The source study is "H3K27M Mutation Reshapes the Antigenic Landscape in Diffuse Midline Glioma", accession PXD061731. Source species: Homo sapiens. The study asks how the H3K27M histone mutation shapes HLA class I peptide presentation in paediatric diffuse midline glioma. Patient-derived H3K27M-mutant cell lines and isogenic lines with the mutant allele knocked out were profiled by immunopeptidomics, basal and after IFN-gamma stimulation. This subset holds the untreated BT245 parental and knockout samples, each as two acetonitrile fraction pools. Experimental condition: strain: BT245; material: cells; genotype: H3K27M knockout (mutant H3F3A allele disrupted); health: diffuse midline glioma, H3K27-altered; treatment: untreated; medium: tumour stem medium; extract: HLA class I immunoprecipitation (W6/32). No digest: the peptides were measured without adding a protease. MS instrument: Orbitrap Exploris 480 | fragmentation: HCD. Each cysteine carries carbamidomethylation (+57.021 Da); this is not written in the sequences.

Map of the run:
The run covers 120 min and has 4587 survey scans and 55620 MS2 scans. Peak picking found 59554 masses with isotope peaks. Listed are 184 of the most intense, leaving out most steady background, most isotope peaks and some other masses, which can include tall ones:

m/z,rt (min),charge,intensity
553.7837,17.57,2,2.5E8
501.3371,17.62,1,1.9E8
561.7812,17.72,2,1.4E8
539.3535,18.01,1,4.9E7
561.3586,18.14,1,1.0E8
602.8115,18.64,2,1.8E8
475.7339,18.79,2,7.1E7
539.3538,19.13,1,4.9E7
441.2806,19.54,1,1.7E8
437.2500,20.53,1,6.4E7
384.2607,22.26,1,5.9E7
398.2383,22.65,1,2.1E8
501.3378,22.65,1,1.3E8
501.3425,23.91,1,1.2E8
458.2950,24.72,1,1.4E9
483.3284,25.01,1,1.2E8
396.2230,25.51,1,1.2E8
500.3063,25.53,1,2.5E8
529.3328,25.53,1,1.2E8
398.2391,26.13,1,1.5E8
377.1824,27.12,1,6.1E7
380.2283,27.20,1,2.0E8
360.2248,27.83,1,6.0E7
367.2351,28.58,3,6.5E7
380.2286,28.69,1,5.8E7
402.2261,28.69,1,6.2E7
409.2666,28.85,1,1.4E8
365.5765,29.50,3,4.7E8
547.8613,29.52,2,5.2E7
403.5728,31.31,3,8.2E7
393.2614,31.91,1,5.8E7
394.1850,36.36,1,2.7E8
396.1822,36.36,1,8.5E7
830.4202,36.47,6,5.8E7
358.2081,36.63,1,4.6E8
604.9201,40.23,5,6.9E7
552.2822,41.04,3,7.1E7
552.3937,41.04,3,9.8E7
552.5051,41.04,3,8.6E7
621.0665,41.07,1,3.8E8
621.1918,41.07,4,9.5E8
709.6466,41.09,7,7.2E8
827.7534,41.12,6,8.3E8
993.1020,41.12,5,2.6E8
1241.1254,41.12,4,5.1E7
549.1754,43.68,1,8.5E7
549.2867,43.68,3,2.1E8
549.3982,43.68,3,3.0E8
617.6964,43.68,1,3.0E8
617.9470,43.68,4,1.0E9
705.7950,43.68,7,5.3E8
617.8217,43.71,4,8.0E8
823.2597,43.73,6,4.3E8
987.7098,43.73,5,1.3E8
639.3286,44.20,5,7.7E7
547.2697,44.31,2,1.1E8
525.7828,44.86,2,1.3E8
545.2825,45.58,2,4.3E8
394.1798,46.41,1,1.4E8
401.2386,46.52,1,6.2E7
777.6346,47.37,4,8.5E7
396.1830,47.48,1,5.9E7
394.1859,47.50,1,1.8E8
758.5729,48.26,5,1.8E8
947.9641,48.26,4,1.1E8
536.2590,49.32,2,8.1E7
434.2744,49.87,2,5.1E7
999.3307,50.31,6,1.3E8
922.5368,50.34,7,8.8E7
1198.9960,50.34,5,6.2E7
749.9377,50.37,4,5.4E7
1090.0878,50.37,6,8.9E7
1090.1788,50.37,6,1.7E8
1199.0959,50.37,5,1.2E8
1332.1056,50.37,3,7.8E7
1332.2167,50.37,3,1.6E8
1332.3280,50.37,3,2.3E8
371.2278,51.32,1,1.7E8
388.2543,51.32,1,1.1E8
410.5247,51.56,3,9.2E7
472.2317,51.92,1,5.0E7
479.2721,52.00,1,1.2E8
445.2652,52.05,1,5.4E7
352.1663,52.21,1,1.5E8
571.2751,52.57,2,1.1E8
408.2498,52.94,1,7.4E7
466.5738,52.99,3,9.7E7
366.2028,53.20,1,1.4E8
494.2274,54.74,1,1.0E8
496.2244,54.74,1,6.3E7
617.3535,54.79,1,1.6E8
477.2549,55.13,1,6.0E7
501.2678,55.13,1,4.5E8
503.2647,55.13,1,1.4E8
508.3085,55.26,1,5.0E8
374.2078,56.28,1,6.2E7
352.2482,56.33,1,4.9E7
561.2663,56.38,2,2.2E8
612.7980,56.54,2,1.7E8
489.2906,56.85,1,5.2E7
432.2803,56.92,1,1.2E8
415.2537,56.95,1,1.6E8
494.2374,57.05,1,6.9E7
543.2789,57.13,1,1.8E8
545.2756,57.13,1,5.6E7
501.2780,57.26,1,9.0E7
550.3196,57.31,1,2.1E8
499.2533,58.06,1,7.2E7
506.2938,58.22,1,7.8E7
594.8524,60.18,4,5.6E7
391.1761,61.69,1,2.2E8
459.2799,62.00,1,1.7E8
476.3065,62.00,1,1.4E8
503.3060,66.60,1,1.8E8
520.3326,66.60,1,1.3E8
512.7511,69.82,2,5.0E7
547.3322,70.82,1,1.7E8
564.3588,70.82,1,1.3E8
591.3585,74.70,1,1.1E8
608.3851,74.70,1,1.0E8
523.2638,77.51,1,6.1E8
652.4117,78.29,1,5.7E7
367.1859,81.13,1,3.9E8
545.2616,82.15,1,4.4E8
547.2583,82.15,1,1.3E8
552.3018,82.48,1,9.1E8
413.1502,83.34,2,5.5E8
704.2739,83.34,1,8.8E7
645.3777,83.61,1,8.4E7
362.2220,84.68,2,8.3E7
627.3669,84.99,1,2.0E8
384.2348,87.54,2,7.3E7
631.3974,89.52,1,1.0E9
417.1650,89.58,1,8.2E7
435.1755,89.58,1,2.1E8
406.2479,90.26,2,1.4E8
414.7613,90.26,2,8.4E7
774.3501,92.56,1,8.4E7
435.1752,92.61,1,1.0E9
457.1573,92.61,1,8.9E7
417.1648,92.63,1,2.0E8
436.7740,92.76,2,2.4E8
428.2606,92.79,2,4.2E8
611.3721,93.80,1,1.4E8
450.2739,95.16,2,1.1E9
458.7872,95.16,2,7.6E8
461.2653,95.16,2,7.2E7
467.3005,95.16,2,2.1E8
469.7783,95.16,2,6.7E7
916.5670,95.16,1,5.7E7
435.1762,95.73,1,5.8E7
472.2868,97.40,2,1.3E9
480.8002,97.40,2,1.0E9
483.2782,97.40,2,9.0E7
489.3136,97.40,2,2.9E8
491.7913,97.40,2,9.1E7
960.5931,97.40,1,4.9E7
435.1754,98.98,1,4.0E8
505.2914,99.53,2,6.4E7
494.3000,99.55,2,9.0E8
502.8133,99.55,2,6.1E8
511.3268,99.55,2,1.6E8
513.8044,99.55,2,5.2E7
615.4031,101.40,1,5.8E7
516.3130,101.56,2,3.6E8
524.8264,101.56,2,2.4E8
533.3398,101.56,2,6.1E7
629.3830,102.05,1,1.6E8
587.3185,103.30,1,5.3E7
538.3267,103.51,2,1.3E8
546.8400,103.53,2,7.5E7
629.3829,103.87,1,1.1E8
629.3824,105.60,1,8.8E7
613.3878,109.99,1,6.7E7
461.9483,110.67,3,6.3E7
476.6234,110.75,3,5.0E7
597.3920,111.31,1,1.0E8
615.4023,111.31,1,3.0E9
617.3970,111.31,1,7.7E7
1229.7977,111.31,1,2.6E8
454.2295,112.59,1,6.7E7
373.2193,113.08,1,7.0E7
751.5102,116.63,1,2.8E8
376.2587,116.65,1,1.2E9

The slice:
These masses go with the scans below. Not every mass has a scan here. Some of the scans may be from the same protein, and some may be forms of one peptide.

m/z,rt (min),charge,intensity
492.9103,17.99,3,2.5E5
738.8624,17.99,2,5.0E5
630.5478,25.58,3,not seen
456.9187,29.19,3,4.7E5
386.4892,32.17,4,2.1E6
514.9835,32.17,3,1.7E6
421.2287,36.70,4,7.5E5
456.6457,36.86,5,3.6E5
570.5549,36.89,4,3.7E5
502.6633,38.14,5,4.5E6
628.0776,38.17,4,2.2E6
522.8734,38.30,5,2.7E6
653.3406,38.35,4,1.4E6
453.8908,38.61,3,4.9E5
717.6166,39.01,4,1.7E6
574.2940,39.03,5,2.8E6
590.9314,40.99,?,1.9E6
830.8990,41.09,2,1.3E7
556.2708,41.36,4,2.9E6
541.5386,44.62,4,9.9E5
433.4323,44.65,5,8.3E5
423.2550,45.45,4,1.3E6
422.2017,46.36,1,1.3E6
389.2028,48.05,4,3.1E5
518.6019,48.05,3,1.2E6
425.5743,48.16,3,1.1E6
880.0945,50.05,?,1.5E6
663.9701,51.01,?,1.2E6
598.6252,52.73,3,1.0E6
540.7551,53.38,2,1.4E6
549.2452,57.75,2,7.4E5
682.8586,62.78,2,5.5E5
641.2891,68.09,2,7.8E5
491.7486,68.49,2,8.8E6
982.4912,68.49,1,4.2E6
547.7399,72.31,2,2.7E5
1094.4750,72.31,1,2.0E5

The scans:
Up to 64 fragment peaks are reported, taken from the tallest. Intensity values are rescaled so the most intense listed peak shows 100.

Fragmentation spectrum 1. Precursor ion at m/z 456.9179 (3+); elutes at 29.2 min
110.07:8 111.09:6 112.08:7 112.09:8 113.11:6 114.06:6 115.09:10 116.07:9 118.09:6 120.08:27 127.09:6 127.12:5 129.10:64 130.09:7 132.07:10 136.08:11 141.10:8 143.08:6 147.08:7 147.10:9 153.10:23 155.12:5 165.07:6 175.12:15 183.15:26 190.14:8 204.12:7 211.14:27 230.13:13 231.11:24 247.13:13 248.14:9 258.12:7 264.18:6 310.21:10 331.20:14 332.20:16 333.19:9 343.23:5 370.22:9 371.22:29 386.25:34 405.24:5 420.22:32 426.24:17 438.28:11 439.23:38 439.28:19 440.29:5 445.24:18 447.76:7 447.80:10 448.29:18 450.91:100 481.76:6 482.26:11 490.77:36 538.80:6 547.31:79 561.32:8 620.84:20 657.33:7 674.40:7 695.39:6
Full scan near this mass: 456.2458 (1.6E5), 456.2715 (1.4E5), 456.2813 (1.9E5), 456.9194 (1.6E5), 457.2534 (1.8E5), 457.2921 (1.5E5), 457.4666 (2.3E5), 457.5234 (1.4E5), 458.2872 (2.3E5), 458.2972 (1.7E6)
Candidate peptides:
- QFLERFKSSAR | 99%
From: Signal recognition particle receptor subunit beta (SRPRB, Q9Y5M8)
Matched peaks: R-NH3 immonium 112.09, F immonium 120.08, y1 175.12, a2 248.14, b2-H2O 258.12, y3 333.19, y4 420.22, precursor-H2O^3 450.91, y8-H2O^2 481.76, y8-NH3^2 482.26, y8^2 490.77, y9-NH3^2 538.80, y9^2 547.31, int. ERFK 561.32, y10^2 620.84, b5-NH3 657.33, y6 695.39

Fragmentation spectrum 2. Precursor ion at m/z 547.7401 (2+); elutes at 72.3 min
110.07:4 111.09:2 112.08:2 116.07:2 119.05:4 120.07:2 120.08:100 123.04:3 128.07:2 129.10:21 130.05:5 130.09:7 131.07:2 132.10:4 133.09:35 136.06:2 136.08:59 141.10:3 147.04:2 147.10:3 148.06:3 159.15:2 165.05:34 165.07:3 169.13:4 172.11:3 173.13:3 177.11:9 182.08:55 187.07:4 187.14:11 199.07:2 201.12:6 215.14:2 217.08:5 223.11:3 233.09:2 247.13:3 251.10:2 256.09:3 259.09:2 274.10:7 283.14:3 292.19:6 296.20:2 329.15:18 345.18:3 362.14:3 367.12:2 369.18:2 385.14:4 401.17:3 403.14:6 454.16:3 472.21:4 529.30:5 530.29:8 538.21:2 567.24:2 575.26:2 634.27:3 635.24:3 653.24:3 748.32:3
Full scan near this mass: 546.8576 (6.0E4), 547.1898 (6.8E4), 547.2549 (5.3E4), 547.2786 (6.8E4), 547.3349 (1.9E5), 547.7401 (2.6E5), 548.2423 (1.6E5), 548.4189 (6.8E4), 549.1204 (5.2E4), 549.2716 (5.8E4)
Candidate peptides:
- YSEGESLFY | 98%
From: Vacuolar protein sorting-associated protein 41 homolog (VPS41, P49754)
Matched peaks: F immonium 120.08, Y immonium 136.08, int. SL-CO 173.13, y1 182.08, int. EG 187.07, int. SE-H2O 199.07, int. SL 201.12, int. SE 217.08, a2 223.11, b2-H2O 233.09, b2 251.10, int. SEG-H2O 256.09, int. SEG 274.10, y2 329.15, b3-H2O 362.14, int. SEGE 403.14, b6-H2O 635.24, b6 653.24, b7-H2O 748.32

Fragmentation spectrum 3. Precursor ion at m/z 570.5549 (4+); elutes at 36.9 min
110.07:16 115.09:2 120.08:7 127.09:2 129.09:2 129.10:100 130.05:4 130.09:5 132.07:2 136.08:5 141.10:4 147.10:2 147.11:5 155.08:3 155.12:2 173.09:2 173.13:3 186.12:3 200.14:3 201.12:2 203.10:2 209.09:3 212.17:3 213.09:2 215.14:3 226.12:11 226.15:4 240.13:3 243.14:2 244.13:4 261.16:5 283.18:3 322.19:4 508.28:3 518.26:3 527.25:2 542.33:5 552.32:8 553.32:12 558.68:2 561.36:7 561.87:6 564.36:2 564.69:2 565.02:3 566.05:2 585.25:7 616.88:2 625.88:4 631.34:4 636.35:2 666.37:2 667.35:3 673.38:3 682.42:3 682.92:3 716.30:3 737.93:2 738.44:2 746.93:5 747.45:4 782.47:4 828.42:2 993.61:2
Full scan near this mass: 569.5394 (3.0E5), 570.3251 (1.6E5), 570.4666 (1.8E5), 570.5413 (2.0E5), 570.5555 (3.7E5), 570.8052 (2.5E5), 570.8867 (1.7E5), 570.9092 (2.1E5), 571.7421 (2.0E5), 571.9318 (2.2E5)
Candidate peptides:
- [Acetyl]-SDKPDMAEIEKFDKSKLKK | 99%
From: Thymosin beta-4 (TMSB4X, P62328)
Matched peaks: F immonium 120.08, y1-H2O 129.10, b1 130.05, y1-NH3 130.09, y1 147.11, y9^2 561.36, precursor-H2O^4 566.05, b5 585.25, y10-H2O^2 616.88, y10^2 625.88, y16^3 636.35, y11^2 682.42, y11^2 M+1 682.92, b6 716.30, y12-H2O^2 737.93, y12-NH3^2 738.44, y12^2 746.93, y13^2 782.47, y8 993.61

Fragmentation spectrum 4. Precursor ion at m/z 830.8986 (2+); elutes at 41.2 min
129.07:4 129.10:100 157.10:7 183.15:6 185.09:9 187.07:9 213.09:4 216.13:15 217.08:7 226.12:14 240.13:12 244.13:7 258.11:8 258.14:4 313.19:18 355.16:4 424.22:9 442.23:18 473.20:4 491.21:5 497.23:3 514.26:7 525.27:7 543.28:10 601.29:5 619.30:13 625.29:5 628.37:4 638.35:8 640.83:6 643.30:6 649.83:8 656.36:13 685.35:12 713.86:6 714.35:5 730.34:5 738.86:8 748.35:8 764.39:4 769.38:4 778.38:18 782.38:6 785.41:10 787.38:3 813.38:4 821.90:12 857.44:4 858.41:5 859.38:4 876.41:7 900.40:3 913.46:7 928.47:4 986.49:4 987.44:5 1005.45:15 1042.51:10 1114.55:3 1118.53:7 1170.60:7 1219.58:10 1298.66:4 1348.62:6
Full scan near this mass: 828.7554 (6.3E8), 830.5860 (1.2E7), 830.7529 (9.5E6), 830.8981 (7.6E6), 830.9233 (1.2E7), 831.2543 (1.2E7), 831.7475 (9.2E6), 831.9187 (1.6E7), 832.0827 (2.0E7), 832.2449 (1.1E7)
Candidate peptides:
- PSKETIEQEKQAGES | 90%
From: Thymosin beta-4 (TMSB4X, P62328)
Matched peaks: int. AG 129.07, a2 157.10, b2 185.09, int. GE 187.07, int. SK 216.13, y2-H2O 217.08, int. KE-H2O 240.13, int. EQ 258.11, int. KE 258.14, b3 313.19, b4-H2O 424.22, b4 442.23, y5-H2O 473.20, y5 491.21, int. QEKQ 514.26, b5-H2O 525.27, b5 543.28, y6-H2O 601.29, y6 619.30, a6 628.37, b6-H2O 638.35, b11-H2O^2 640.83, b11^2 649.83, b6 656.36, b12^2 685.35, b13^2 713.86, y7-H2O 730.34, y13^2 738.86, y7 748.35, b14-H2O^2 769.38, b14^2 778.38, y14^2 782.38, b7 785.41, precursor-H2O^2 821.90, y8-NH3 859.38, y8 876.41, b8 913.46, y9-H2O 987.44, y9 1005.45, b9 1042.51, y10 1118.53, b10 1170.60, y11 1219.58, b11 1298.66, y12 1348.62

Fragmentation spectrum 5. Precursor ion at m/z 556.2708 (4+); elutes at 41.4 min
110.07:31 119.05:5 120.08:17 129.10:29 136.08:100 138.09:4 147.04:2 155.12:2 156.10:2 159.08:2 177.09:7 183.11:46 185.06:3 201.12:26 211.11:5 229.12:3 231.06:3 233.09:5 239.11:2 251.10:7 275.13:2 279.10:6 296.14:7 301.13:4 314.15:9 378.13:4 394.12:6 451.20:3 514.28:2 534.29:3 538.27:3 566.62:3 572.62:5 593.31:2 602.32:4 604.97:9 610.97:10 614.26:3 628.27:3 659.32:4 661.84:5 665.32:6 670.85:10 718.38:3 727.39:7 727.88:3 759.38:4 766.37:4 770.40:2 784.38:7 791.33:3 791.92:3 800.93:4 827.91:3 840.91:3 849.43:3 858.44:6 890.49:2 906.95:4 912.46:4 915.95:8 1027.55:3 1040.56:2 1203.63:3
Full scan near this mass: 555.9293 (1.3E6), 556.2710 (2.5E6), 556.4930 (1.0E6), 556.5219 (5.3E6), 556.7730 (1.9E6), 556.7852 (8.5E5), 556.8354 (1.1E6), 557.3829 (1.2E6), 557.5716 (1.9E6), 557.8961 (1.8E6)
Candidate peptides:
- EVYDDFLHYKKGIYHHTG | 99%
From: Dipeptidyl peptidase 1 (CTSC, P53634)
Matched peaks: H immonium 110.07, F immonium 120.08, Y immonium 136.08, y2-H2O 159.08, y2 177.09, a2 201.12, b2-H2O 211.11, b2 229.12, int. DD 231.06, int. HT 239.11, int. YD-CO 251.10, int. HH 275.13, int. YD 279.10, y3-H2O 296.14, int. HY 301.13, y3 314.15, int. DDF 378.13, int. YDD 394.12, y4 451.20, y13^3 534.29, y14^3 572.62, y10-H2O^2 593.31, y10^2 602.32, y15^3 610.97, y5 614.26, y11-H2O^2 661.84, y16^3 665.32, y11^2 670.85, y12-H2O^2 718.38, y12^2 727.39, y7-H2O 766.37, y7 784.38, y13-H2O^2 791.92, y13^2 800.93, y14-H2O^2 849.43, y14^2 858.44, y15-H2O^2 906.95, y8 912.46, y15^2 915.95, y9 1040.56, y10 1203.63

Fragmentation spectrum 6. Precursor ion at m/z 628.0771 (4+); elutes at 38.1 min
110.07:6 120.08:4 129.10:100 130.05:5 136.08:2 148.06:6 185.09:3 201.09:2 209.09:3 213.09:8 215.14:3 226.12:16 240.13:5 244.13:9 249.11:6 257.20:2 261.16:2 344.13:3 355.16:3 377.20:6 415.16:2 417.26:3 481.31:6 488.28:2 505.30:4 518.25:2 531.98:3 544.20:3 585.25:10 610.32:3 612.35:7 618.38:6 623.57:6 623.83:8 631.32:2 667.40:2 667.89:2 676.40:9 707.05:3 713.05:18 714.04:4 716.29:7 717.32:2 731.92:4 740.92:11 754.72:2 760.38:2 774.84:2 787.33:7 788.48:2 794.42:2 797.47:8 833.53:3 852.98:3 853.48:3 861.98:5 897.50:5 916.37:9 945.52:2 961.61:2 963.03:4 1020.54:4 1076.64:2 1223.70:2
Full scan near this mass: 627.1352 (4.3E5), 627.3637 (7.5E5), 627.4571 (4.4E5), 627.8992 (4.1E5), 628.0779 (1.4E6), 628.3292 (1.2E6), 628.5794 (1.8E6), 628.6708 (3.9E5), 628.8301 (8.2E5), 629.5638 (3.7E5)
Compared with scan 3, this peptide measures about 230.09 Da heavier. Recurring here: scan 3's b1, b5 and b6. Moved by the same mass, divided by the ion's charge: that scan's y1 to 377.20 (y3 here), y8 to 1223.70 (y10 here), y9^2 to 676.40 (y11^2 here), y10^2 to 740.92 (y12^2 here), y11^2 to 797.47 (y13^2 here).
Candidate peptides:
- [Acetyl]-SDKPDMAEIEKFDKSKLKKTE | 99%
From: Thymosin beta-4 (TMSB4X, P62328)
Matched peaks: F immonium 120.08, b1 130.05, y1 148.06, int. PD-CO 185.09, int. AE 201.09, int. PD 213.09, int. DK 244.13, y2 249.11, int. KK 257.20, int. PDM 344.13, b3-H2O 355.16, y3 377.20, int. PDMA 415.16, y7^2 417.26, y8^2 481.31, y4 505.30, y13^3 531.98, b5 585.25, y10^2 612.35, y5 618.38, precursor-H2O^4 623.57, precursor-NH3^4 623.83, y11-H2O^2 667.40, y11-NH3^2 667.89, y11^2 676.40, y18^3 713.05, b6 716.29, y12-H2O^2 731.92, y12^2 740.92, b13^2 774.84, b7 787.33, y13^2 797.47, y14-H2O^2 852.98, y14-NH3^2 853.48, y14^2 861.98, y15^2 897.50, b8 916.37, y8 961.61, y16^2 963.03, y17^2 1020.54, y9 1076.64, y10 1223.70

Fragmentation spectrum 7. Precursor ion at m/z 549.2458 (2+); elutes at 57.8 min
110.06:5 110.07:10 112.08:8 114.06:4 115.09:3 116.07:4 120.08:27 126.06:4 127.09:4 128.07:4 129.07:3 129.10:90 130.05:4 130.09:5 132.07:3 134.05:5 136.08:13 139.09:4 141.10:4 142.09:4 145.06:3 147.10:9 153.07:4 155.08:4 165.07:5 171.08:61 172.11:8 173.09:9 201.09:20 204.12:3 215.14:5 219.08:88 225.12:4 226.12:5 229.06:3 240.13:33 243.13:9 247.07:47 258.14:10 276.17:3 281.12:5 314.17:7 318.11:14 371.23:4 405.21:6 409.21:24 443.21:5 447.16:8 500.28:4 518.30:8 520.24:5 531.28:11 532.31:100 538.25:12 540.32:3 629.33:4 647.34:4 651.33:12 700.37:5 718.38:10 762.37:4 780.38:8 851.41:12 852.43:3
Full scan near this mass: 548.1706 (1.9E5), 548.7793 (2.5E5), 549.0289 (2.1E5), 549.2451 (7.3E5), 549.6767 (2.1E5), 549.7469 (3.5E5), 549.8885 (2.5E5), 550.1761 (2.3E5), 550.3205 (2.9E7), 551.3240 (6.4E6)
Candidate peptides:
- DMAEIEKFD | 99%
From: Thymosin beta-4 (TMSB4X, P62328)
Matched peaks: F immonium 120.08, y1 134.05, a2 219.08, b2-H2O 229.06, b2 247.07, y2 281.12, int. AEI 314.17, b3 318.11, int. IEK 371.23, int. EKF 405.21, y3 409.21, int. AEIE 443.21, b4 447.16, int. IEKF 518.30, y4-H2O 520.24, y4 538.25, y5 651.33, y6-H2O 762.37, y6 780.38, y7 851.41

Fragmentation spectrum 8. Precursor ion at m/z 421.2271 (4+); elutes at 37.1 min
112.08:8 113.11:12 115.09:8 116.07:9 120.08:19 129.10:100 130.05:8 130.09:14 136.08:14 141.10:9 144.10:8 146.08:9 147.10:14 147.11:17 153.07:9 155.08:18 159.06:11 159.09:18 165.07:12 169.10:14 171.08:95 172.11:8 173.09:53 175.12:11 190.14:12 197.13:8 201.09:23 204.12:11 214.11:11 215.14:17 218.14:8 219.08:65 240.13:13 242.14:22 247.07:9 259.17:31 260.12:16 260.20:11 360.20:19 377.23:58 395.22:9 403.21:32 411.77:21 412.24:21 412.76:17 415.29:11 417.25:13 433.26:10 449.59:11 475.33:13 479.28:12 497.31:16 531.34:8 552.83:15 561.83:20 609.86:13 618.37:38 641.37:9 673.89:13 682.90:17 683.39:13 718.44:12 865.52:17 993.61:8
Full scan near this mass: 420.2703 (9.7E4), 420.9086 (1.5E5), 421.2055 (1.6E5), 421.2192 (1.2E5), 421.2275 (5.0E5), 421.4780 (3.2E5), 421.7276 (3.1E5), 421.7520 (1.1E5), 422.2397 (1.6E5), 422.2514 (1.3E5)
Compared with scan 7, the neutral mass is about 584.40 Da heavier. The peaks in common include scan 7's b2. Moved by the same mass: that scan's y1 to 718.44 (y6 here), y2 to 865.52 (y7 here), y3 to 993.61 (y8 here).
Candidate peptides:
- DMAEIEKFDKSKLK | 99%
From: Thymosin beta-4 (TMSB4X, P62328)
Matched peaks: F immonium 120.08, y1-H2O 129.10, y1-NH3 130.09, y1 147.11, a2 219.08, b2 247.07, y2 260.20, y7^2 433.26, y4 475.33, y12^3 479.28, y8^2 497.31, y9-H2O^2 552.83, y9^2 561.83, y10-NH3^2 609.86, y10^2 618.37, y11-H2O^2 673.89, y11^2 682.90, y6 718.44, y7 865.52, y8 993.61

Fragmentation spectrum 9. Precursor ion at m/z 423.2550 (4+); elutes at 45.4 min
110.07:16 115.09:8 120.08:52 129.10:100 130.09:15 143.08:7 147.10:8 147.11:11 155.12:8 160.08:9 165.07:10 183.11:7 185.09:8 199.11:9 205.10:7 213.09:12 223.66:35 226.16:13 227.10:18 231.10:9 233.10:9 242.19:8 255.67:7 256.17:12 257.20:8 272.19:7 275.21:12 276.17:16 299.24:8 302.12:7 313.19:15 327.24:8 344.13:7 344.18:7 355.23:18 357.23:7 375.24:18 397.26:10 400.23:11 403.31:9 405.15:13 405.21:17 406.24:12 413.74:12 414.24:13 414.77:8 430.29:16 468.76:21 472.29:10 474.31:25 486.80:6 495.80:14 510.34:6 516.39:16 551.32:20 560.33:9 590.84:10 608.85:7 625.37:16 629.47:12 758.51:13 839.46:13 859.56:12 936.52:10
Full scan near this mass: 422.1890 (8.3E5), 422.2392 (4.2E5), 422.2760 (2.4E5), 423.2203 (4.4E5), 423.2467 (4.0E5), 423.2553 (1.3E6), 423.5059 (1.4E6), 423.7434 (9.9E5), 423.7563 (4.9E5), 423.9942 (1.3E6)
Candidate peptides:
- FKVVPEMTEILKKK | 99%
From: Electron transfer flavoprotein subunit alpha, mitochondrial (ETFA, P13804)
Matched peaks: F immonium 120.08, y1-H2O 129.10, y1-NH3 130.09, y1 147.11, y2-H2O 257.20, y2 275.21, b2 276.17, int. KVV 327.24, int. TEI 344.18, b3-H2O 357.23, b3 375.24, y3 403.31, y10^3 406.24, y7^2 430.29, y12^3 472.29, b4 474.31, y8-H2O^2 486.80, y8^2 495.80, y4 516.39, y9-H2O^2 551.32, y9^2 560.33, y10^2 608.85, y5 629.47, y6 758.51, y7 859.56
Probable co-eluting peptide: KAPKISMPDVDLHLK (4+, m/z 423.74): y3 397.26, y4 510.34, y5 625.37, y7 839.46, y8 936.52

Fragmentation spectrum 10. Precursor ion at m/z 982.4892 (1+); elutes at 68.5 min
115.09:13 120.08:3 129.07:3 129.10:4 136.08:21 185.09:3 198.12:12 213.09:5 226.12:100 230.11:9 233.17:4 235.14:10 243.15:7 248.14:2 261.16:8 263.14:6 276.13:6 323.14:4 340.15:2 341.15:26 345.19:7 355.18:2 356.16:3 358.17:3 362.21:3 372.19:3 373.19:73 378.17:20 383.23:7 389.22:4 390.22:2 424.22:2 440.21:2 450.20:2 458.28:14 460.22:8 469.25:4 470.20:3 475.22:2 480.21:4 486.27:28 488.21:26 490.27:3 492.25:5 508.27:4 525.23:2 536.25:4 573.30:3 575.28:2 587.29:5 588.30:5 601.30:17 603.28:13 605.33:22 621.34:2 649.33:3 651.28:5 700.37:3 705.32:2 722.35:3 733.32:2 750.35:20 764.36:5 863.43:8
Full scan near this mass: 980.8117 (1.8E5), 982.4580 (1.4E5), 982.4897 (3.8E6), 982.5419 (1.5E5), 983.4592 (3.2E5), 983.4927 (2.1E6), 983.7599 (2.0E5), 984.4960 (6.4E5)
Candidate peptides:
- YVDPQFLT | 90%
From: E3 ubiquitin-protein ligase Praja-2 (PJA2, O43164) (or a close relative)
Matched peaks: F immonium 120.08, Y immonium 136.08, a2 235.14, b2 263.14, int. DPQ 341.15, y3-H2O 362.21, int. PQF 373.19, b3 378.17, int. VDPQ 440.21, b4 475.22, int. PQFL 486.27, int. DPQF 488.21, y4-H2O 490.27, a5 575.28, y5-NH3 588.30, b5 603.28, y5 605.33, a6 722.35, b6-NH3 733.32, b6 750.35, b7 863.43

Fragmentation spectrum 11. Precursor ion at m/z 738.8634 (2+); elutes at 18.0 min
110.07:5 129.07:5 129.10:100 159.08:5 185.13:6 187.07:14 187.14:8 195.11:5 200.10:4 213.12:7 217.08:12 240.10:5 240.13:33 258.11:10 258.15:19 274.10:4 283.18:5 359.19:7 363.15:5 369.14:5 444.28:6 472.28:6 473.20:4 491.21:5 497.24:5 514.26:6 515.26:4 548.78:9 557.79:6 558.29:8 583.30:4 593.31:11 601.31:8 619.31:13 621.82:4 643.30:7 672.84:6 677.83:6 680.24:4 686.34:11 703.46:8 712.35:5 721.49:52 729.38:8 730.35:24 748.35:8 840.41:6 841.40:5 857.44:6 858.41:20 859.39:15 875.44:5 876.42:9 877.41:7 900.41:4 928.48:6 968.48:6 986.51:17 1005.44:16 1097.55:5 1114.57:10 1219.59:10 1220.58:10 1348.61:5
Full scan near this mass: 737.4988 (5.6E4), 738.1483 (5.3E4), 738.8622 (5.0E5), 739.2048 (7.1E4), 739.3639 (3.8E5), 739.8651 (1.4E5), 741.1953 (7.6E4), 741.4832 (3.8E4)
Compared with scan 4, this peptide measures about 184.07 Da lighter. The peaks in common include that scan's y5, y6, y7, y8, y9, y11 and y12. Moved by the same mass, divided by the ion's charge: scan 4's b8 to 729.38 (b6 here), b10 to 986.51 (b8 here), b11 to 1114.57 (b9 here), b11^2 to 557.79 (b9^2 here), b12^2 to 593.31 (b10^2 here).
Candidate peptides:
- KETIEQEKQAGES | 99%
From: Thymosin beta-4 (TMSB4X, P62328)
Matched peaks: int. AG 129.07, int. GE-CO 159.08, int. GE 187.07, int. QA 200.10, y2-H2O 217.08, b2-H2O 240.13, int. EQ 258.11, b2 258.15, y3-H2O 274.10, b3 359.19, y4 363.15, b4 472.28, y5-H2O 473.20, y5 491.21, int. QEKQ 514.26, b9-H2O^2 548.78, b9^2 557.79, b9^2 M+1 558.29, b5-H2O 583.30, b10^2 593.31, b5 601.31, y6 619.31, b11^2 621.82, b12-NH3^2 677.83, b12^2 686.34, b6-NH3 712.35, b6 729.38, precursor-NH3^2 730.35, y7 748.35, b7-H2O 840.41, b7-NH3 841.40, b7 858.41, y8-NH3 859.39, y8 876.42, b8 986.51, y9 1005.44, b9-NH3 1097.55, b9 1114.57, y11 1219.59, y11 M+1 1220.58, y12 1348.61

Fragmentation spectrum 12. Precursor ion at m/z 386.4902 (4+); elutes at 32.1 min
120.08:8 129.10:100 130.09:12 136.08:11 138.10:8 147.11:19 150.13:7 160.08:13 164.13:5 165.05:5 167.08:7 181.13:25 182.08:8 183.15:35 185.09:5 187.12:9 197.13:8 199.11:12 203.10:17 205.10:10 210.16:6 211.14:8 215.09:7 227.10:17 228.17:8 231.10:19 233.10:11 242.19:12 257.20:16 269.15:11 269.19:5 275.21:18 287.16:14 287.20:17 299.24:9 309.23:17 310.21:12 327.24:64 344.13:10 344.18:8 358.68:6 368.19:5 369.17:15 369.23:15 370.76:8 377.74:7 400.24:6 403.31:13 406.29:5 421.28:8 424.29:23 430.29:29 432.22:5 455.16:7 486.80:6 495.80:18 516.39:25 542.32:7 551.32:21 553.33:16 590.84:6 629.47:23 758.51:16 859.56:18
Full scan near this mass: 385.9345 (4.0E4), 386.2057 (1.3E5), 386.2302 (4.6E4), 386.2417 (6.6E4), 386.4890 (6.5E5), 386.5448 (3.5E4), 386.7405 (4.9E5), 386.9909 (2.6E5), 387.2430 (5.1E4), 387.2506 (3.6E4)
Relative to scan 9, this peptide measures about 147.06 Da lighter. Shared peaks include that scan's y2, y3, y4, y5, y6, y7, y7^2 and y8^2.
Candidate peptides:
- KVVPEMTEILKKK | 99%
From: Electron transfer flavoprotein subunit alpha, mitochondrial (ETFA, P13804)
Matched peaks: y1-H2O 129.10, y1-NH3 130.09, y1 147.11, int. VP 197.13, int. PE-CO 199.11, int. TE-CO 203.10, int. MT-CO 205.10, b2-H2O 210.16, b2-NH3 211.14, int. MT-H2O 215.09, int. PE 227.10, b2 228.17, int. TE 231.10, int. MT 233.10, int. LK 242.19, y2-H2O 257.20, y2 275.21, a3 299.24, b3-H2O 309.23, b3-NH3 310.21, b3 327.24, int. TEI 344.18, y6-H2O^2 370.76, y3 403.31, y7-H2O^2 421.28, b4 424.29, y7^2 430.29, y8-H2O^2 486.80, y8^2 495.80, y4 516.39, y9-H2O^2 551.32, b5 553.33, y5 629.47, y6 758.51, y7 859.56

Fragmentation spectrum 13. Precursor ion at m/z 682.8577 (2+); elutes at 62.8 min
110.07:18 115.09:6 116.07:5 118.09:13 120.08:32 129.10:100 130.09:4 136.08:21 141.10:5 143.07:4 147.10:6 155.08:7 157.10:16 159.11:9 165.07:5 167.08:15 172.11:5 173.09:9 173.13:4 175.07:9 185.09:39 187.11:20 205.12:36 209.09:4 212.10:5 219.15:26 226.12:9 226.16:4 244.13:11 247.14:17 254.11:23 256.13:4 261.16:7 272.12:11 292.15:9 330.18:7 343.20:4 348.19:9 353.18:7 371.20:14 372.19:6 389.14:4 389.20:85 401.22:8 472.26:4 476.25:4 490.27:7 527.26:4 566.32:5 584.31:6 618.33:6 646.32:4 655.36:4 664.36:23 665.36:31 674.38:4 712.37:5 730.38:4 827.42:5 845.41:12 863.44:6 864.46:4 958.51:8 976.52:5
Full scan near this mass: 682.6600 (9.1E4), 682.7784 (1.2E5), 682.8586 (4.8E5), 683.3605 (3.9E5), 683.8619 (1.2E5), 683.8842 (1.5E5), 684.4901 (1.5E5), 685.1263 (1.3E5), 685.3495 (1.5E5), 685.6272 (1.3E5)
Candidate peptides:
- FVTAAQTSGLPSSV | 99%
From: Diphosphoinositol polyphosphate phosphohydrolase 2 (NUDT4, Q9NZJ9) (or a close relative)
Matched peaks: y1 118.09, F immonium 120.08, y2-H2O 187.11, y2 205.12, a2 219.15, int. TAA-H2O 226.12, int. TAA 244.13, b2 247.14, int. PSS-H2O 254.11, int. PSS 272.12, y3 292.15, b3-H2O 330.18, int. VTAA 343.20, b3 348.19, y4-H2O 371.20, int. TAAQ 372.19, y4 389.20, b4-H2O 401.22, b5-H2O 472.26, b5 490.27, b6 618.33, b9-H2O 845.41, b10-H2O 958.51, b10 976.52

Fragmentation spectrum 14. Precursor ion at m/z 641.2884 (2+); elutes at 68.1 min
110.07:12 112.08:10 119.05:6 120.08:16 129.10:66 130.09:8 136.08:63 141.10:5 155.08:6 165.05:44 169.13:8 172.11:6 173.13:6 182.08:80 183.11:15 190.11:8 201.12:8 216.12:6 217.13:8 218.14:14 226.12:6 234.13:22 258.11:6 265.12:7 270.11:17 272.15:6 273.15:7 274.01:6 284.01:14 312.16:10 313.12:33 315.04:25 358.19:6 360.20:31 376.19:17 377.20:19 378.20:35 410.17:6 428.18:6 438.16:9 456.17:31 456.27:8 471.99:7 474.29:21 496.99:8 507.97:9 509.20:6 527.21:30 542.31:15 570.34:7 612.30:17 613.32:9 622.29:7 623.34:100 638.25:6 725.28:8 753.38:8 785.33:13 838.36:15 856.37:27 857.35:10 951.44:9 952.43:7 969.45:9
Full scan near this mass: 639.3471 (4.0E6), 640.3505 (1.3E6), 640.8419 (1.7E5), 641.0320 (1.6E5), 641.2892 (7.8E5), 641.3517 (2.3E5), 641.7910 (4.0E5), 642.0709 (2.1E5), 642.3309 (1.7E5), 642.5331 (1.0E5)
Candidate peptides:
- LSEPGDGEALMY | 90%
From: Cyclic AMP-responsive element-binding protein 3-like protein 2 (CREB3L2, Q70SY1)
Matched peaks: Y immonium 136.08, a2 173.13, y1 182.08, b2-H2O 183.11, b2 201.12, int. GEA 258.11, int. PGD 270.11, b3-H2O 312.16, y2 313.12, int. PGDGE 456.17, int. PGDGEA 527.21, b8 785.33, b9-H2O 838.36, b9 856.37, b10-H2O 951.44, b10 969.45

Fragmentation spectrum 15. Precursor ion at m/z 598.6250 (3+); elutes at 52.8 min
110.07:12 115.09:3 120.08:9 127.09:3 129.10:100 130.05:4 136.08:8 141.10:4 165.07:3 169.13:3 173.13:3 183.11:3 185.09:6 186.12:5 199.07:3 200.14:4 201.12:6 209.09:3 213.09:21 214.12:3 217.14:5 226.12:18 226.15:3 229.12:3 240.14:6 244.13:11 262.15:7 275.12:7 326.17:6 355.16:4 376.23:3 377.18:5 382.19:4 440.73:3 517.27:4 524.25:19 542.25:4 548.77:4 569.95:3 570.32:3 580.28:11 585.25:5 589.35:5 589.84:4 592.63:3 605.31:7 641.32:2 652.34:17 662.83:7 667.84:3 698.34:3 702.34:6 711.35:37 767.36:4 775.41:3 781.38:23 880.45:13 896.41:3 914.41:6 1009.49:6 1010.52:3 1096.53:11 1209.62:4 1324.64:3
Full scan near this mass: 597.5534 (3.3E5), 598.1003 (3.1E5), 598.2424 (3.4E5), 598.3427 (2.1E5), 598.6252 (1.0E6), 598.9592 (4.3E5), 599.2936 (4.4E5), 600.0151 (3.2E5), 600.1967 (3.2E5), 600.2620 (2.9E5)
Candidate peptides:
- [Acetyl]-SDKPDLSEVEKFDRS | 99%
From: Thymosin beta-15A (TMSB15A, P0CG34)
Matched peaks: F immonium 120.08, b1 130.05, int. LS-CO 173.13, int. LS-H2O 183.11, int. PD-CO 185.09, int. LS 201.12, int. PD 213.09, int. KP 226.15, int. DL 229.12, int. DK 244.13, y2 262.15, int. PDL 326.17, b3-H2O 355.16, y3 377.18, y6-H2O^2 382.19, y7^2 440.73, y13^3 517.27, y4 524.25, int. PDLSE 542.25, y9^2 548.77, b5 585.25, precursor-H2O^3 592.63, y10^2 605.31, int. PDLSEV 641.32, y5 652.34, y11^2 662.83, b6 698.34, y12-H2O^2 702.34, y12^2 711.35, b7-H2O 767.36, y13^2 775.41, y6 781.38, y7 880.45, b8-H2O 896.41, b8 914.41, y8 1009.49, y9 1096.53, y10 1209.62, y11 1324.64

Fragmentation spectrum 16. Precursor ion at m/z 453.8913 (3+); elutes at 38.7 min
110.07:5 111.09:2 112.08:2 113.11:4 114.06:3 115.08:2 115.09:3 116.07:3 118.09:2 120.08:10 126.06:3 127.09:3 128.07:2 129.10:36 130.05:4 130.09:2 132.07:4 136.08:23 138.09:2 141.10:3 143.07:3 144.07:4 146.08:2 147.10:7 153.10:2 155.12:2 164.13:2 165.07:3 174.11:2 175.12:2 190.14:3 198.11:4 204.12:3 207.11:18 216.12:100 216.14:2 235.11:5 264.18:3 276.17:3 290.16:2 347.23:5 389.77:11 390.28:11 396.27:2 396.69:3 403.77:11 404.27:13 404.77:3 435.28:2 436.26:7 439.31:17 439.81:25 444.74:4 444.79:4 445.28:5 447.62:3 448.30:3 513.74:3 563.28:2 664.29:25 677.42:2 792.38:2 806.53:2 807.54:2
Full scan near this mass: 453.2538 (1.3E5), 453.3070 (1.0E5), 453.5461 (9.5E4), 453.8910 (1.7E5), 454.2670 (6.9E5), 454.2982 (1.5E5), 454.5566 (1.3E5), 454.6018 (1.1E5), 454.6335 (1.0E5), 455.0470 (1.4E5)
Candidate peptides:
- AYVSFKPCMTR | 99%
From: E3 ubiquitin-protein ligase Praja-2 (PJA2, O43164)
Matched peaks: F immonium 120.08, Y immonium 136.08, y1 175.12, a2 207.11, b2 235.11, y6^2 396.69, y8^2 513.74, y9^2 563.28, y5 664.29, y6 792.38

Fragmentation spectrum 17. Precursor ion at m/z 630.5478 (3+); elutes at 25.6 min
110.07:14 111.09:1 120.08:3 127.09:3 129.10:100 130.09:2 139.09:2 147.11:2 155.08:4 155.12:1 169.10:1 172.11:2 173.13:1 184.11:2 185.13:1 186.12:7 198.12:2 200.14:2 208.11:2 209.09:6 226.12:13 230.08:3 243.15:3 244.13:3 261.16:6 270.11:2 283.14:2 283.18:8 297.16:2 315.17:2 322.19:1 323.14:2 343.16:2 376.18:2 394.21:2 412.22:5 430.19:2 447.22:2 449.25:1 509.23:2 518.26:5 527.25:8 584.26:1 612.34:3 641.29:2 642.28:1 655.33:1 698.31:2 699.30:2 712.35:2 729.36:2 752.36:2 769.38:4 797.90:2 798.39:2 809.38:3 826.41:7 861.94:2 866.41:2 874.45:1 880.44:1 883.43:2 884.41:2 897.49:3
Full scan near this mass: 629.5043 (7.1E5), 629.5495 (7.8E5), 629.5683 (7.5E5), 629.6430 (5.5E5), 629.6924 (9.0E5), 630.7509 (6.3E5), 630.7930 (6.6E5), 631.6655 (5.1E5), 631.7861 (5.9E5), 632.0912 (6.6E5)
Candidate peptides: unassigned

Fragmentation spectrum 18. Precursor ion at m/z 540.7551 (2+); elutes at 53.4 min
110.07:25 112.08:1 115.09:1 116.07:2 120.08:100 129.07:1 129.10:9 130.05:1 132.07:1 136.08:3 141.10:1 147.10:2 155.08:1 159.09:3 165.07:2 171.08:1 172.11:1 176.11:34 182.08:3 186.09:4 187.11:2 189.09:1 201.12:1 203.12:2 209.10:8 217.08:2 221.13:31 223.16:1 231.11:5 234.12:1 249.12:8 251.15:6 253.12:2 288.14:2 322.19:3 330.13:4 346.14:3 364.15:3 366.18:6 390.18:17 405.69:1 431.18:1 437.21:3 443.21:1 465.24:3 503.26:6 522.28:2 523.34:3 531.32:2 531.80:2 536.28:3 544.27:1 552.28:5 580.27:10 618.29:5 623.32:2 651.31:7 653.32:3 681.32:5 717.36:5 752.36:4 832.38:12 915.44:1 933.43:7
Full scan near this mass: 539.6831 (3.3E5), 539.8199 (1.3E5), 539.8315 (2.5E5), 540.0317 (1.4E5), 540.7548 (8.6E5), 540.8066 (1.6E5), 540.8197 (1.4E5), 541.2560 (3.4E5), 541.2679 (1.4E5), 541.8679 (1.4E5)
Candidate peptides:
- FTDVDLHAY | 99%
From: Nidogen-2 (NID2, Q14112)
Matched peaks: H immonium 110.07, F immonium 120.08, Y immonium 136.08, y1 182.08, int. TD-CO 189.09, int. HA 209.10, int. TD 217.08, a2 221.13, int. LH-CO 223.16, b2-H2O 231.11, b2 249.12, int. LH 251.15, y2 253.12, int. LHA 322.19, int. DVD 330.13, b3-H2O 346.14, b3 364.15, int. DLH 366.18, y3 390.18, b7-H2O^2 405.69, int. TDVD 431.18, int. DVDL 443.21, int. VDLH 465.24, y4 503.26, y5 618.29, y6 717.36, y7 832.38, y8 933.43

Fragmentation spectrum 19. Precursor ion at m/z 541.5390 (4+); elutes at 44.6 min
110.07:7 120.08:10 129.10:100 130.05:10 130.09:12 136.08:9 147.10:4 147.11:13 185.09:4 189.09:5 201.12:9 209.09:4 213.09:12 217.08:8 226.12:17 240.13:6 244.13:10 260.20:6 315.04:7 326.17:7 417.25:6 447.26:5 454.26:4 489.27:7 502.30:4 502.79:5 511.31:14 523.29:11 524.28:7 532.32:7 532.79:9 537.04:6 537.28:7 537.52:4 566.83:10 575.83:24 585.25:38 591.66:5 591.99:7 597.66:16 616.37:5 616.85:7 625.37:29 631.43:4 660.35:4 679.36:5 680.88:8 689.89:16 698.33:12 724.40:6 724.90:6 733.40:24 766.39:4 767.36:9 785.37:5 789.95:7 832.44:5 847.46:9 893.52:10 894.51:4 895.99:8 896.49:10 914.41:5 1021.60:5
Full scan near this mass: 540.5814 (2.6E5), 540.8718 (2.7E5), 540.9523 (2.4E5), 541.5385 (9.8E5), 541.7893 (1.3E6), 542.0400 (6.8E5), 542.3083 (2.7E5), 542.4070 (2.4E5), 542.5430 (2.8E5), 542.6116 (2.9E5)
Relative to scan 15, the neutral mass is about 369.27 Da heavier. Recurring here: that scan's b1, b5, b6 and b8. Moved by the same mass, divided by the ion's charge: that scan's y2 to 631.43 (y5 here), y4 to 893.52 (y7 here), y5 to 1021.60 (y8 here), y7^2 to 625.37 (y10^2 here), y9^2 to 733.40 (y12^2 here).
Candidate peptides:
- [Acetyl]-SDKPDLSEVEKFDRSKLK | 99%
From: Thymosin beta-15A (TMSB15A, P0CG34)
Matched peaks: F immonium 120.08, y1-H2O 129.10, b1 130.05, y1-NH3 130.09, y1 147.11, int. PD-CO 185.09, int. LS 201.12, int. PD 213.09, a2 217.08, int. DK 244.13, y2 260.20, int. PDL 326.17, y10^3 417.25, y7^2 447.26, y12^3 489.27, y8-H2O^2 502.30, y8-NH3^2 502.79, y8^2 511.31, precursor-H2O^4 537.04, precursor-NH3^4 537.28, y9-H2O^2 566.83, y9^2 575.83, b5 585.25, y15^3 597.66, y10-H2O^2 616.37, y10-NH3^2 616.85, y10^2 625.37, y5 631.43, y11-H2O^2 680.88, y11^2 689.89, b6 698.33, y12-H2O^2 724.40, y12-H2O^2 M+1 724.90, y12^2 733.40, b7-H2O 767.36, b7 785.37, y13^2 789.95, y14^2 847.46, y7 893.52, y15^2 895.99, y15^2 M+1 896.49, b8 914.41, y8 1021.60

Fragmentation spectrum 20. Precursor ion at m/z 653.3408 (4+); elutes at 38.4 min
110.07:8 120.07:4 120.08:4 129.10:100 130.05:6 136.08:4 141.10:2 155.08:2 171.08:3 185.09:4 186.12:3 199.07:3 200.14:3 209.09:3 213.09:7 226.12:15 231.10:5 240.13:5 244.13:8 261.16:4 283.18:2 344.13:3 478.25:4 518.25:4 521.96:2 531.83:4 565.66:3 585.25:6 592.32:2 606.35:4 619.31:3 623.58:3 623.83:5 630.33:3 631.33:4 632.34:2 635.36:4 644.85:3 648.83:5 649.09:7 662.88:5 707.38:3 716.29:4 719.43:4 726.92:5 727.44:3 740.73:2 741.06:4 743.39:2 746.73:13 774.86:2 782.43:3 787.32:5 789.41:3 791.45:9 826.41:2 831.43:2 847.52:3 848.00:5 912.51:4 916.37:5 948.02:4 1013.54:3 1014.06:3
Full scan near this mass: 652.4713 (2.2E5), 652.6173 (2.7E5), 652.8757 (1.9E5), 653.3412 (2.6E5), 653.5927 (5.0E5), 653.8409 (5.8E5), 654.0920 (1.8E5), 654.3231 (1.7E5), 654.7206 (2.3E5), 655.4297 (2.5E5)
Compared with scan 6, the neutral mass is about 101.05 Da heavier. Recurring here: that scan's b1, b5, b6, b7, b8 and b13^2. Moved by the same mass, divided by the ion's charge: scan 6's y3 to 478.25 (y4 here), y4 to 606.35 (y5 here), y5 to 719.43 (y6 here), y8^2 to 531.83 (y9^2 here), y10^2 to 662.88 (y11^2 here).
Candidate peptides:
- [Acetyl]-SDKPDMAEIEKFDKSKLKKTET | 99%
From: Thymosin beta-4 (TMSB4X, P62328)
Matched peaks: y1 120.07, F immonium 120.08, b1 130.05, y2-H2O 231.10, y7^3 283.18, int. PDM 344.13, y4 478.25, y9^2 531.83, y14^3 565.66, b5 585.25, y20^4 592.32, y5 606.35, y16^3 632.34, precursor-H2O^4 648.83, precursor-NH3^4 649.09, y11^2 662.88, b6 716.29, y6 719.43, y12^2 726.92, y19^3 746.73, b13^2 774.86, y13-H2O^2 782.43, b7 787.32, y20^3 789.41, y13^2 791.45, y7 847.52, y14^2 848.00, y15^2 912.51, b8 916.37, y16^2 948.02, y17^2 1013.54

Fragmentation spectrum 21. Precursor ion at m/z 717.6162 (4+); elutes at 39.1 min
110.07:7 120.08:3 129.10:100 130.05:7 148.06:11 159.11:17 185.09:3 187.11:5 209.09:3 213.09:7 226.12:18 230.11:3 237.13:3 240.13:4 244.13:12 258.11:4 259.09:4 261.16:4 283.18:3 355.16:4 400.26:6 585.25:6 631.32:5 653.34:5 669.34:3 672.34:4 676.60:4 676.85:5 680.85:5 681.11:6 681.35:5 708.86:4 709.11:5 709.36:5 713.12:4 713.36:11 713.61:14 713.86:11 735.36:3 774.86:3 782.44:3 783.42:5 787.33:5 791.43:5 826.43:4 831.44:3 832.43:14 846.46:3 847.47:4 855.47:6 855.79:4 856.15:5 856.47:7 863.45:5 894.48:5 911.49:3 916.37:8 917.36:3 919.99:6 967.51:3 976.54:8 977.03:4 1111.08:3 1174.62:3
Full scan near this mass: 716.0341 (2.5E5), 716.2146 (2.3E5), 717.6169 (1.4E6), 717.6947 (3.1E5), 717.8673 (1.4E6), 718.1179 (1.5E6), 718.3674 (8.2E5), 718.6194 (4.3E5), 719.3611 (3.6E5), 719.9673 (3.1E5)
Compared with scan 20, the neutral mass is about 257.10 Da heavier. The peaks in common include scan 20's b1, b5, b7, b8 and b13^2. Shifted by that mass, divided by the ion's charge: scan 20's y4 to 735.36 (y6 here), y5 to 863.45 (y7 here), y6 to 976.54 (y8 here), y11^2 to 791.43 (y13^2 here), y12^2 to 855.47 (y14^2 here).
Candidate peptides:
- [Acetyl]-SDKPDMAEIEKFDKSKLKKTETQE | 99%
From: Thymosin beta-4 (TMSB4X, P62328)
Matched peaks: F immonium 120.08, b1 130.05, y1 148.06, y2-H2O 258.11, y2-NH3 259.09, b3-H2O 355.16, b5 585.25, b16^3 631.32, precursor-H2O^4 713.12, precursor-NH3^4 713.36, precursor-NH3^4 M+1 713.61, precursor-NH3^4 M+2 713.86, y6 735.36, b13^2 774.86, b7 787.33, y13^2 791.43, y21^3 832.43, y14-H2O^2 846.46, y14^2 855.47, y7 863.45, y15-NH3^2 911.49, b8 916.37, y15^2 919.99, y8 976.54, y10-NH3 1174.62

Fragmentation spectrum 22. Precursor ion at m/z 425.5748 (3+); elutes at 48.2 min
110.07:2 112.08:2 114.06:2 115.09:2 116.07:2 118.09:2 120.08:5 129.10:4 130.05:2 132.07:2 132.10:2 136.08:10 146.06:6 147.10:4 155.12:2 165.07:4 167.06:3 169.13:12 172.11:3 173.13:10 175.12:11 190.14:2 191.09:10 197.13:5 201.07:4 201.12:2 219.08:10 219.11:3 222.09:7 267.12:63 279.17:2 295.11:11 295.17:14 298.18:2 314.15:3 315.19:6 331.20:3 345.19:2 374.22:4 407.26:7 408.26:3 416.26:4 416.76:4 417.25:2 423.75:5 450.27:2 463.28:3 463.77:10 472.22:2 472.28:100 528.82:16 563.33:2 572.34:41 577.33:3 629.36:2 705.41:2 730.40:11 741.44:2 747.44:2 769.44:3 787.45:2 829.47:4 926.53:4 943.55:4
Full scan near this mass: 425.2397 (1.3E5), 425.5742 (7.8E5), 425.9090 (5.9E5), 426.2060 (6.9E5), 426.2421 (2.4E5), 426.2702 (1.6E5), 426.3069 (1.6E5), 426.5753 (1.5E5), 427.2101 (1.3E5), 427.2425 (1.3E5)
Candidate peptides:
- MSIPVTMRAIR | 99%
From: Mediator of RNA polymerase II transcription subunit 1 (MED1, Q15648)
Matched peaks: int. PV-CO 169.13, int. SI-CO 173.13, y1 175.12, a2 191.09, int. PV 197.13, b2-H2O 201.07, int. SI 201.12, b2 219.08, b3-H2O 314.15, y8^3 315.19, y6^2 374.22, y7^2 423.75, y8-H2O^2 463.28, y8-NH3^2 463.77, y8^2 472.28, y9^2 528.82, y10-H2O^2 563.33, y10^2 572.34, y5-NH3 629.36, y6-NH3 730.40, y6 747.44, y7-NH3 829.47, y8-NH3 926.53, y8 943.55

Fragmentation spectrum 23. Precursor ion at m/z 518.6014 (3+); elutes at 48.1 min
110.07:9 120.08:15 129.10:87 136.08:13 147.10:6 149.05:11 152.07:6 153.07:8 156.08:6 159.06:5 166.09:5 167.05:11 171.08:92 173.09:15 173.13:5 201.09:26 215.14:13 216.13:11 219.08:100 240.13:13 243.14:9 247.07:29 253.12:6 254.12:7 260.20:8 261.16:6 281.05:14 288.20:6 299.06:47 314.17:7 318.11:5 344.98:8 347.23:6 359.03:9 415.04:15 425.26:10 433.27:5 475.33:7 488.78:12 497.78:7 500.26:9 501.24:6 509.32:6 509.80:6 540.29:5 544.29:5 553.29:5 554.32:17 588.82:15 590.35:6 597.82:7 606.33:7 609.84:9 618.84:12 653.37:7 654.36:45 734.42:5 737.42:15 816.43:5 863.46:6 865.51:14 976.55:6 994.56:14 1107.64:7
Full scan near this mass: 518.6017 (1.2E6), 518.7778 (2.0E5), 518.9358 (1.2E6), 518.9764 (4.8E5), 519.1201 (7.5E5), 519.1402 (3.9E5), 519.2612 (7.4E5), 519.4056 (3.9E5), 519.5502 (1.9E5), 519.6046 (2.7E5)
Relative to scan 8, this peptide measures about 128.10 Da lighter. Shared peaks include scan 8's b2. Moved by the same mass, divided by the ion's charge: that scan's y4 to 347.23 (y3 here), y6 to 590.35 (y5 here), y7 to 737.42 (y6 here), y8 to 865.51 (y7 here), y8^2 to 433.27 (y7^2 here).
Candidate peptides:
- DMAEIEKFDKSKL | 99%
From: Thymosin beta-4 (TMSB4X, P62328)
Matched peaks: F immonium 120.08, a2 219.08, b2 247.07, y2 260.20, int. AEI 314.17, b3 318.11, y3 347.23, y7^2 433.27, y4 475.33, y8-H2O^2 488.78, y8^2 497.78, y9^2 554.32, y5 590.35, y10-H2O^2 609.84, y10^2 618.84, y11^2 654.36, y6 737.42, y7 865.51, y8-H2O 976.55, y8 994.56, y9 1107.64

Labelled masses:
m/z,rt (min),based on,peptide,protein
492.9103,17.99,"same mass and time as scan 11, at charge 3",KETIEQEKQAGES,TMSB4X
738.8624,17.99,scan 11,KETIEQEKQAGES,TMSB4X
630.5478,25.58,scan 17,unknown,-
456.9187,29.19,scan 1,QFLERFKSSAR,SRPRB
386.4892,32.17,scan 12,KVVPEMTEILKKK,ETFA
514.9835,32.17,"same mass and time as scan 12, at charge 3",KVVPEMTEILKKK,ETFA
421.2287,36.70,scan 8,DMAEIEKFDKSKLK,TMSB4X
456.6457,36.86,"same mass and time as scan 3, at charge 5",[Acetyl]-SDKPDMAEIEKFDKSKLKK,TMSB4X
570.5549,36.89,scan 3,[Acetyl]-SDKPDMAEIEKFDKSKLKK,TMSB4X
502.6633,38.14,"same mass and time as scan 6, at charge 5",[Acetyl]-SDKPDMAEIEKFDKSKLKKTE,TMSB4X
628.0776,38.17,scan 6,[Acetyl]-SDKPDMAEIEKFDKSKLKKTE,TMSB4X
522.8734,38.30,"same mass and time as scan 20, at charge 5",[Acetyl]-SDKPDMAEIEKFDKSKLKKTET,TMSB4X
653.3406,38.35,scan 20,[Acetyl]-SDKPDMAEIEKFDKSKLKKTET,TMSB4X
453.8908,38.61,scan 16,AYVSFKPCMTR,PJA2
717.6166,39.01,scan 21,[Acetyl]-SDKPDMAEIEKFDKSKLKKTETQE,TMSB4X
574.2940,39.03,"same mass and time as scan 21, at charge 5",[Acetyl]-SDKPDMAEIEKFDKSKLKKTETQE,TMSB4X
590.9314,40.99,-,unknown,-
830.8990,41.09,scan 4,PSKETIEQEKQAGES,TMSB4X
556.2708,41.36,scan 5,EVYDDFLHYKKGIYHHTG,CTSC
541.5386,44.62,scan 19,[Acetyl]-SDKPDLSEVEKFDRSKLK,TMSB15A
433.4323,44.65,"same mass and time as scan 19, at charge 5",[Acetyl]-SDKPDLSEVEKFDRSKLK,TMSB15A
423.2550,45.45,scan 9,FKVVPEMTEILKKK,ETFA
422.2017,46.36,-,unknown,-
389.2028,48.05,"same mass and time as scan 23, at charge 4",DMAEIEKFDKSKL,TMSB4X
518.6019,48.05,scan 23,DMAEIEKFDKSKL,TMSB4X
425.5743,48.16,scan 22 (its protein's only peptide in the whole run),MSIPVTMRAIR,MED1 (rests on one peptide)
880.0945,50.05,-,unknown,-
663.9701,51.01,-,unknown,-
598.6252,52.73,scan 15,[Acetyl]-SDKPDLSEVEKFDRS,TMSB15A
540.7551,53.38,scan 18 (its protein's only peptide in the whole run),FTDVDLHAY,NID2 (rests on one peptide)
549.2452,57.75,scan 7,DMAEIEKFD,TMSB4X
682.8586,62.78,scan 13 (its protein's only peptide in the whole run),FVTAAQTSGLPSSV,NUDT4 (or a close relative) (rests on one peptide)
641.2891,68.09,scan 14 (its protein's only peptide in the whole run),LSEPGDGEALMY,CREB3L2 (rests on one peptide)
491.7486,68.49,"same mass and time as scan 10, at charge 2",YVDPQFLT,PJA2 (or a close relative)
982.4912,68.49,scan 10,YVDPQFLT,PJA2 (or a close relative)
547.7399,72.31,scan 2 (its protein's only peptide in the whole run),YSEGESLFY,VPS41 (rests on one peptide)
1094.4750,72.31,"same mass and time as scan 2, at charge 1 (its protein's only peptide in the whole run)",YSEGESLFY,VPS41 (rests on one peptide)

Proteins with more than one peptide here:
- Scans 3, 4, 6, 7, 8, 11, 20, 21 and 23: 9 peptides of Thymosin beta-4 (TMSB4X, P62328). These scans cover residues 2-25 and 30-44 of its 44 residues.
- Scans 9 and 12: 2 peptides of Electron transfer flavoprotein subunit alpha, mitochondrial (ETFA, P13804). These scans cover residues 320-333 of its 333 residues.
- Scans 10 and 16: 2 peptides of E3 ubiquitin-protein ligase Praja-2 (PJA2, O43164). These scans cover residues 41-51 and 568-575 of its 708 residues. 1 of the peptides could also come from a close relative.
- Scans 15 and 19: 2 peptides of Thymosin beta-15A (TMSB15A, P0CG34). These scans cover residues 2-19 of its 45 residues.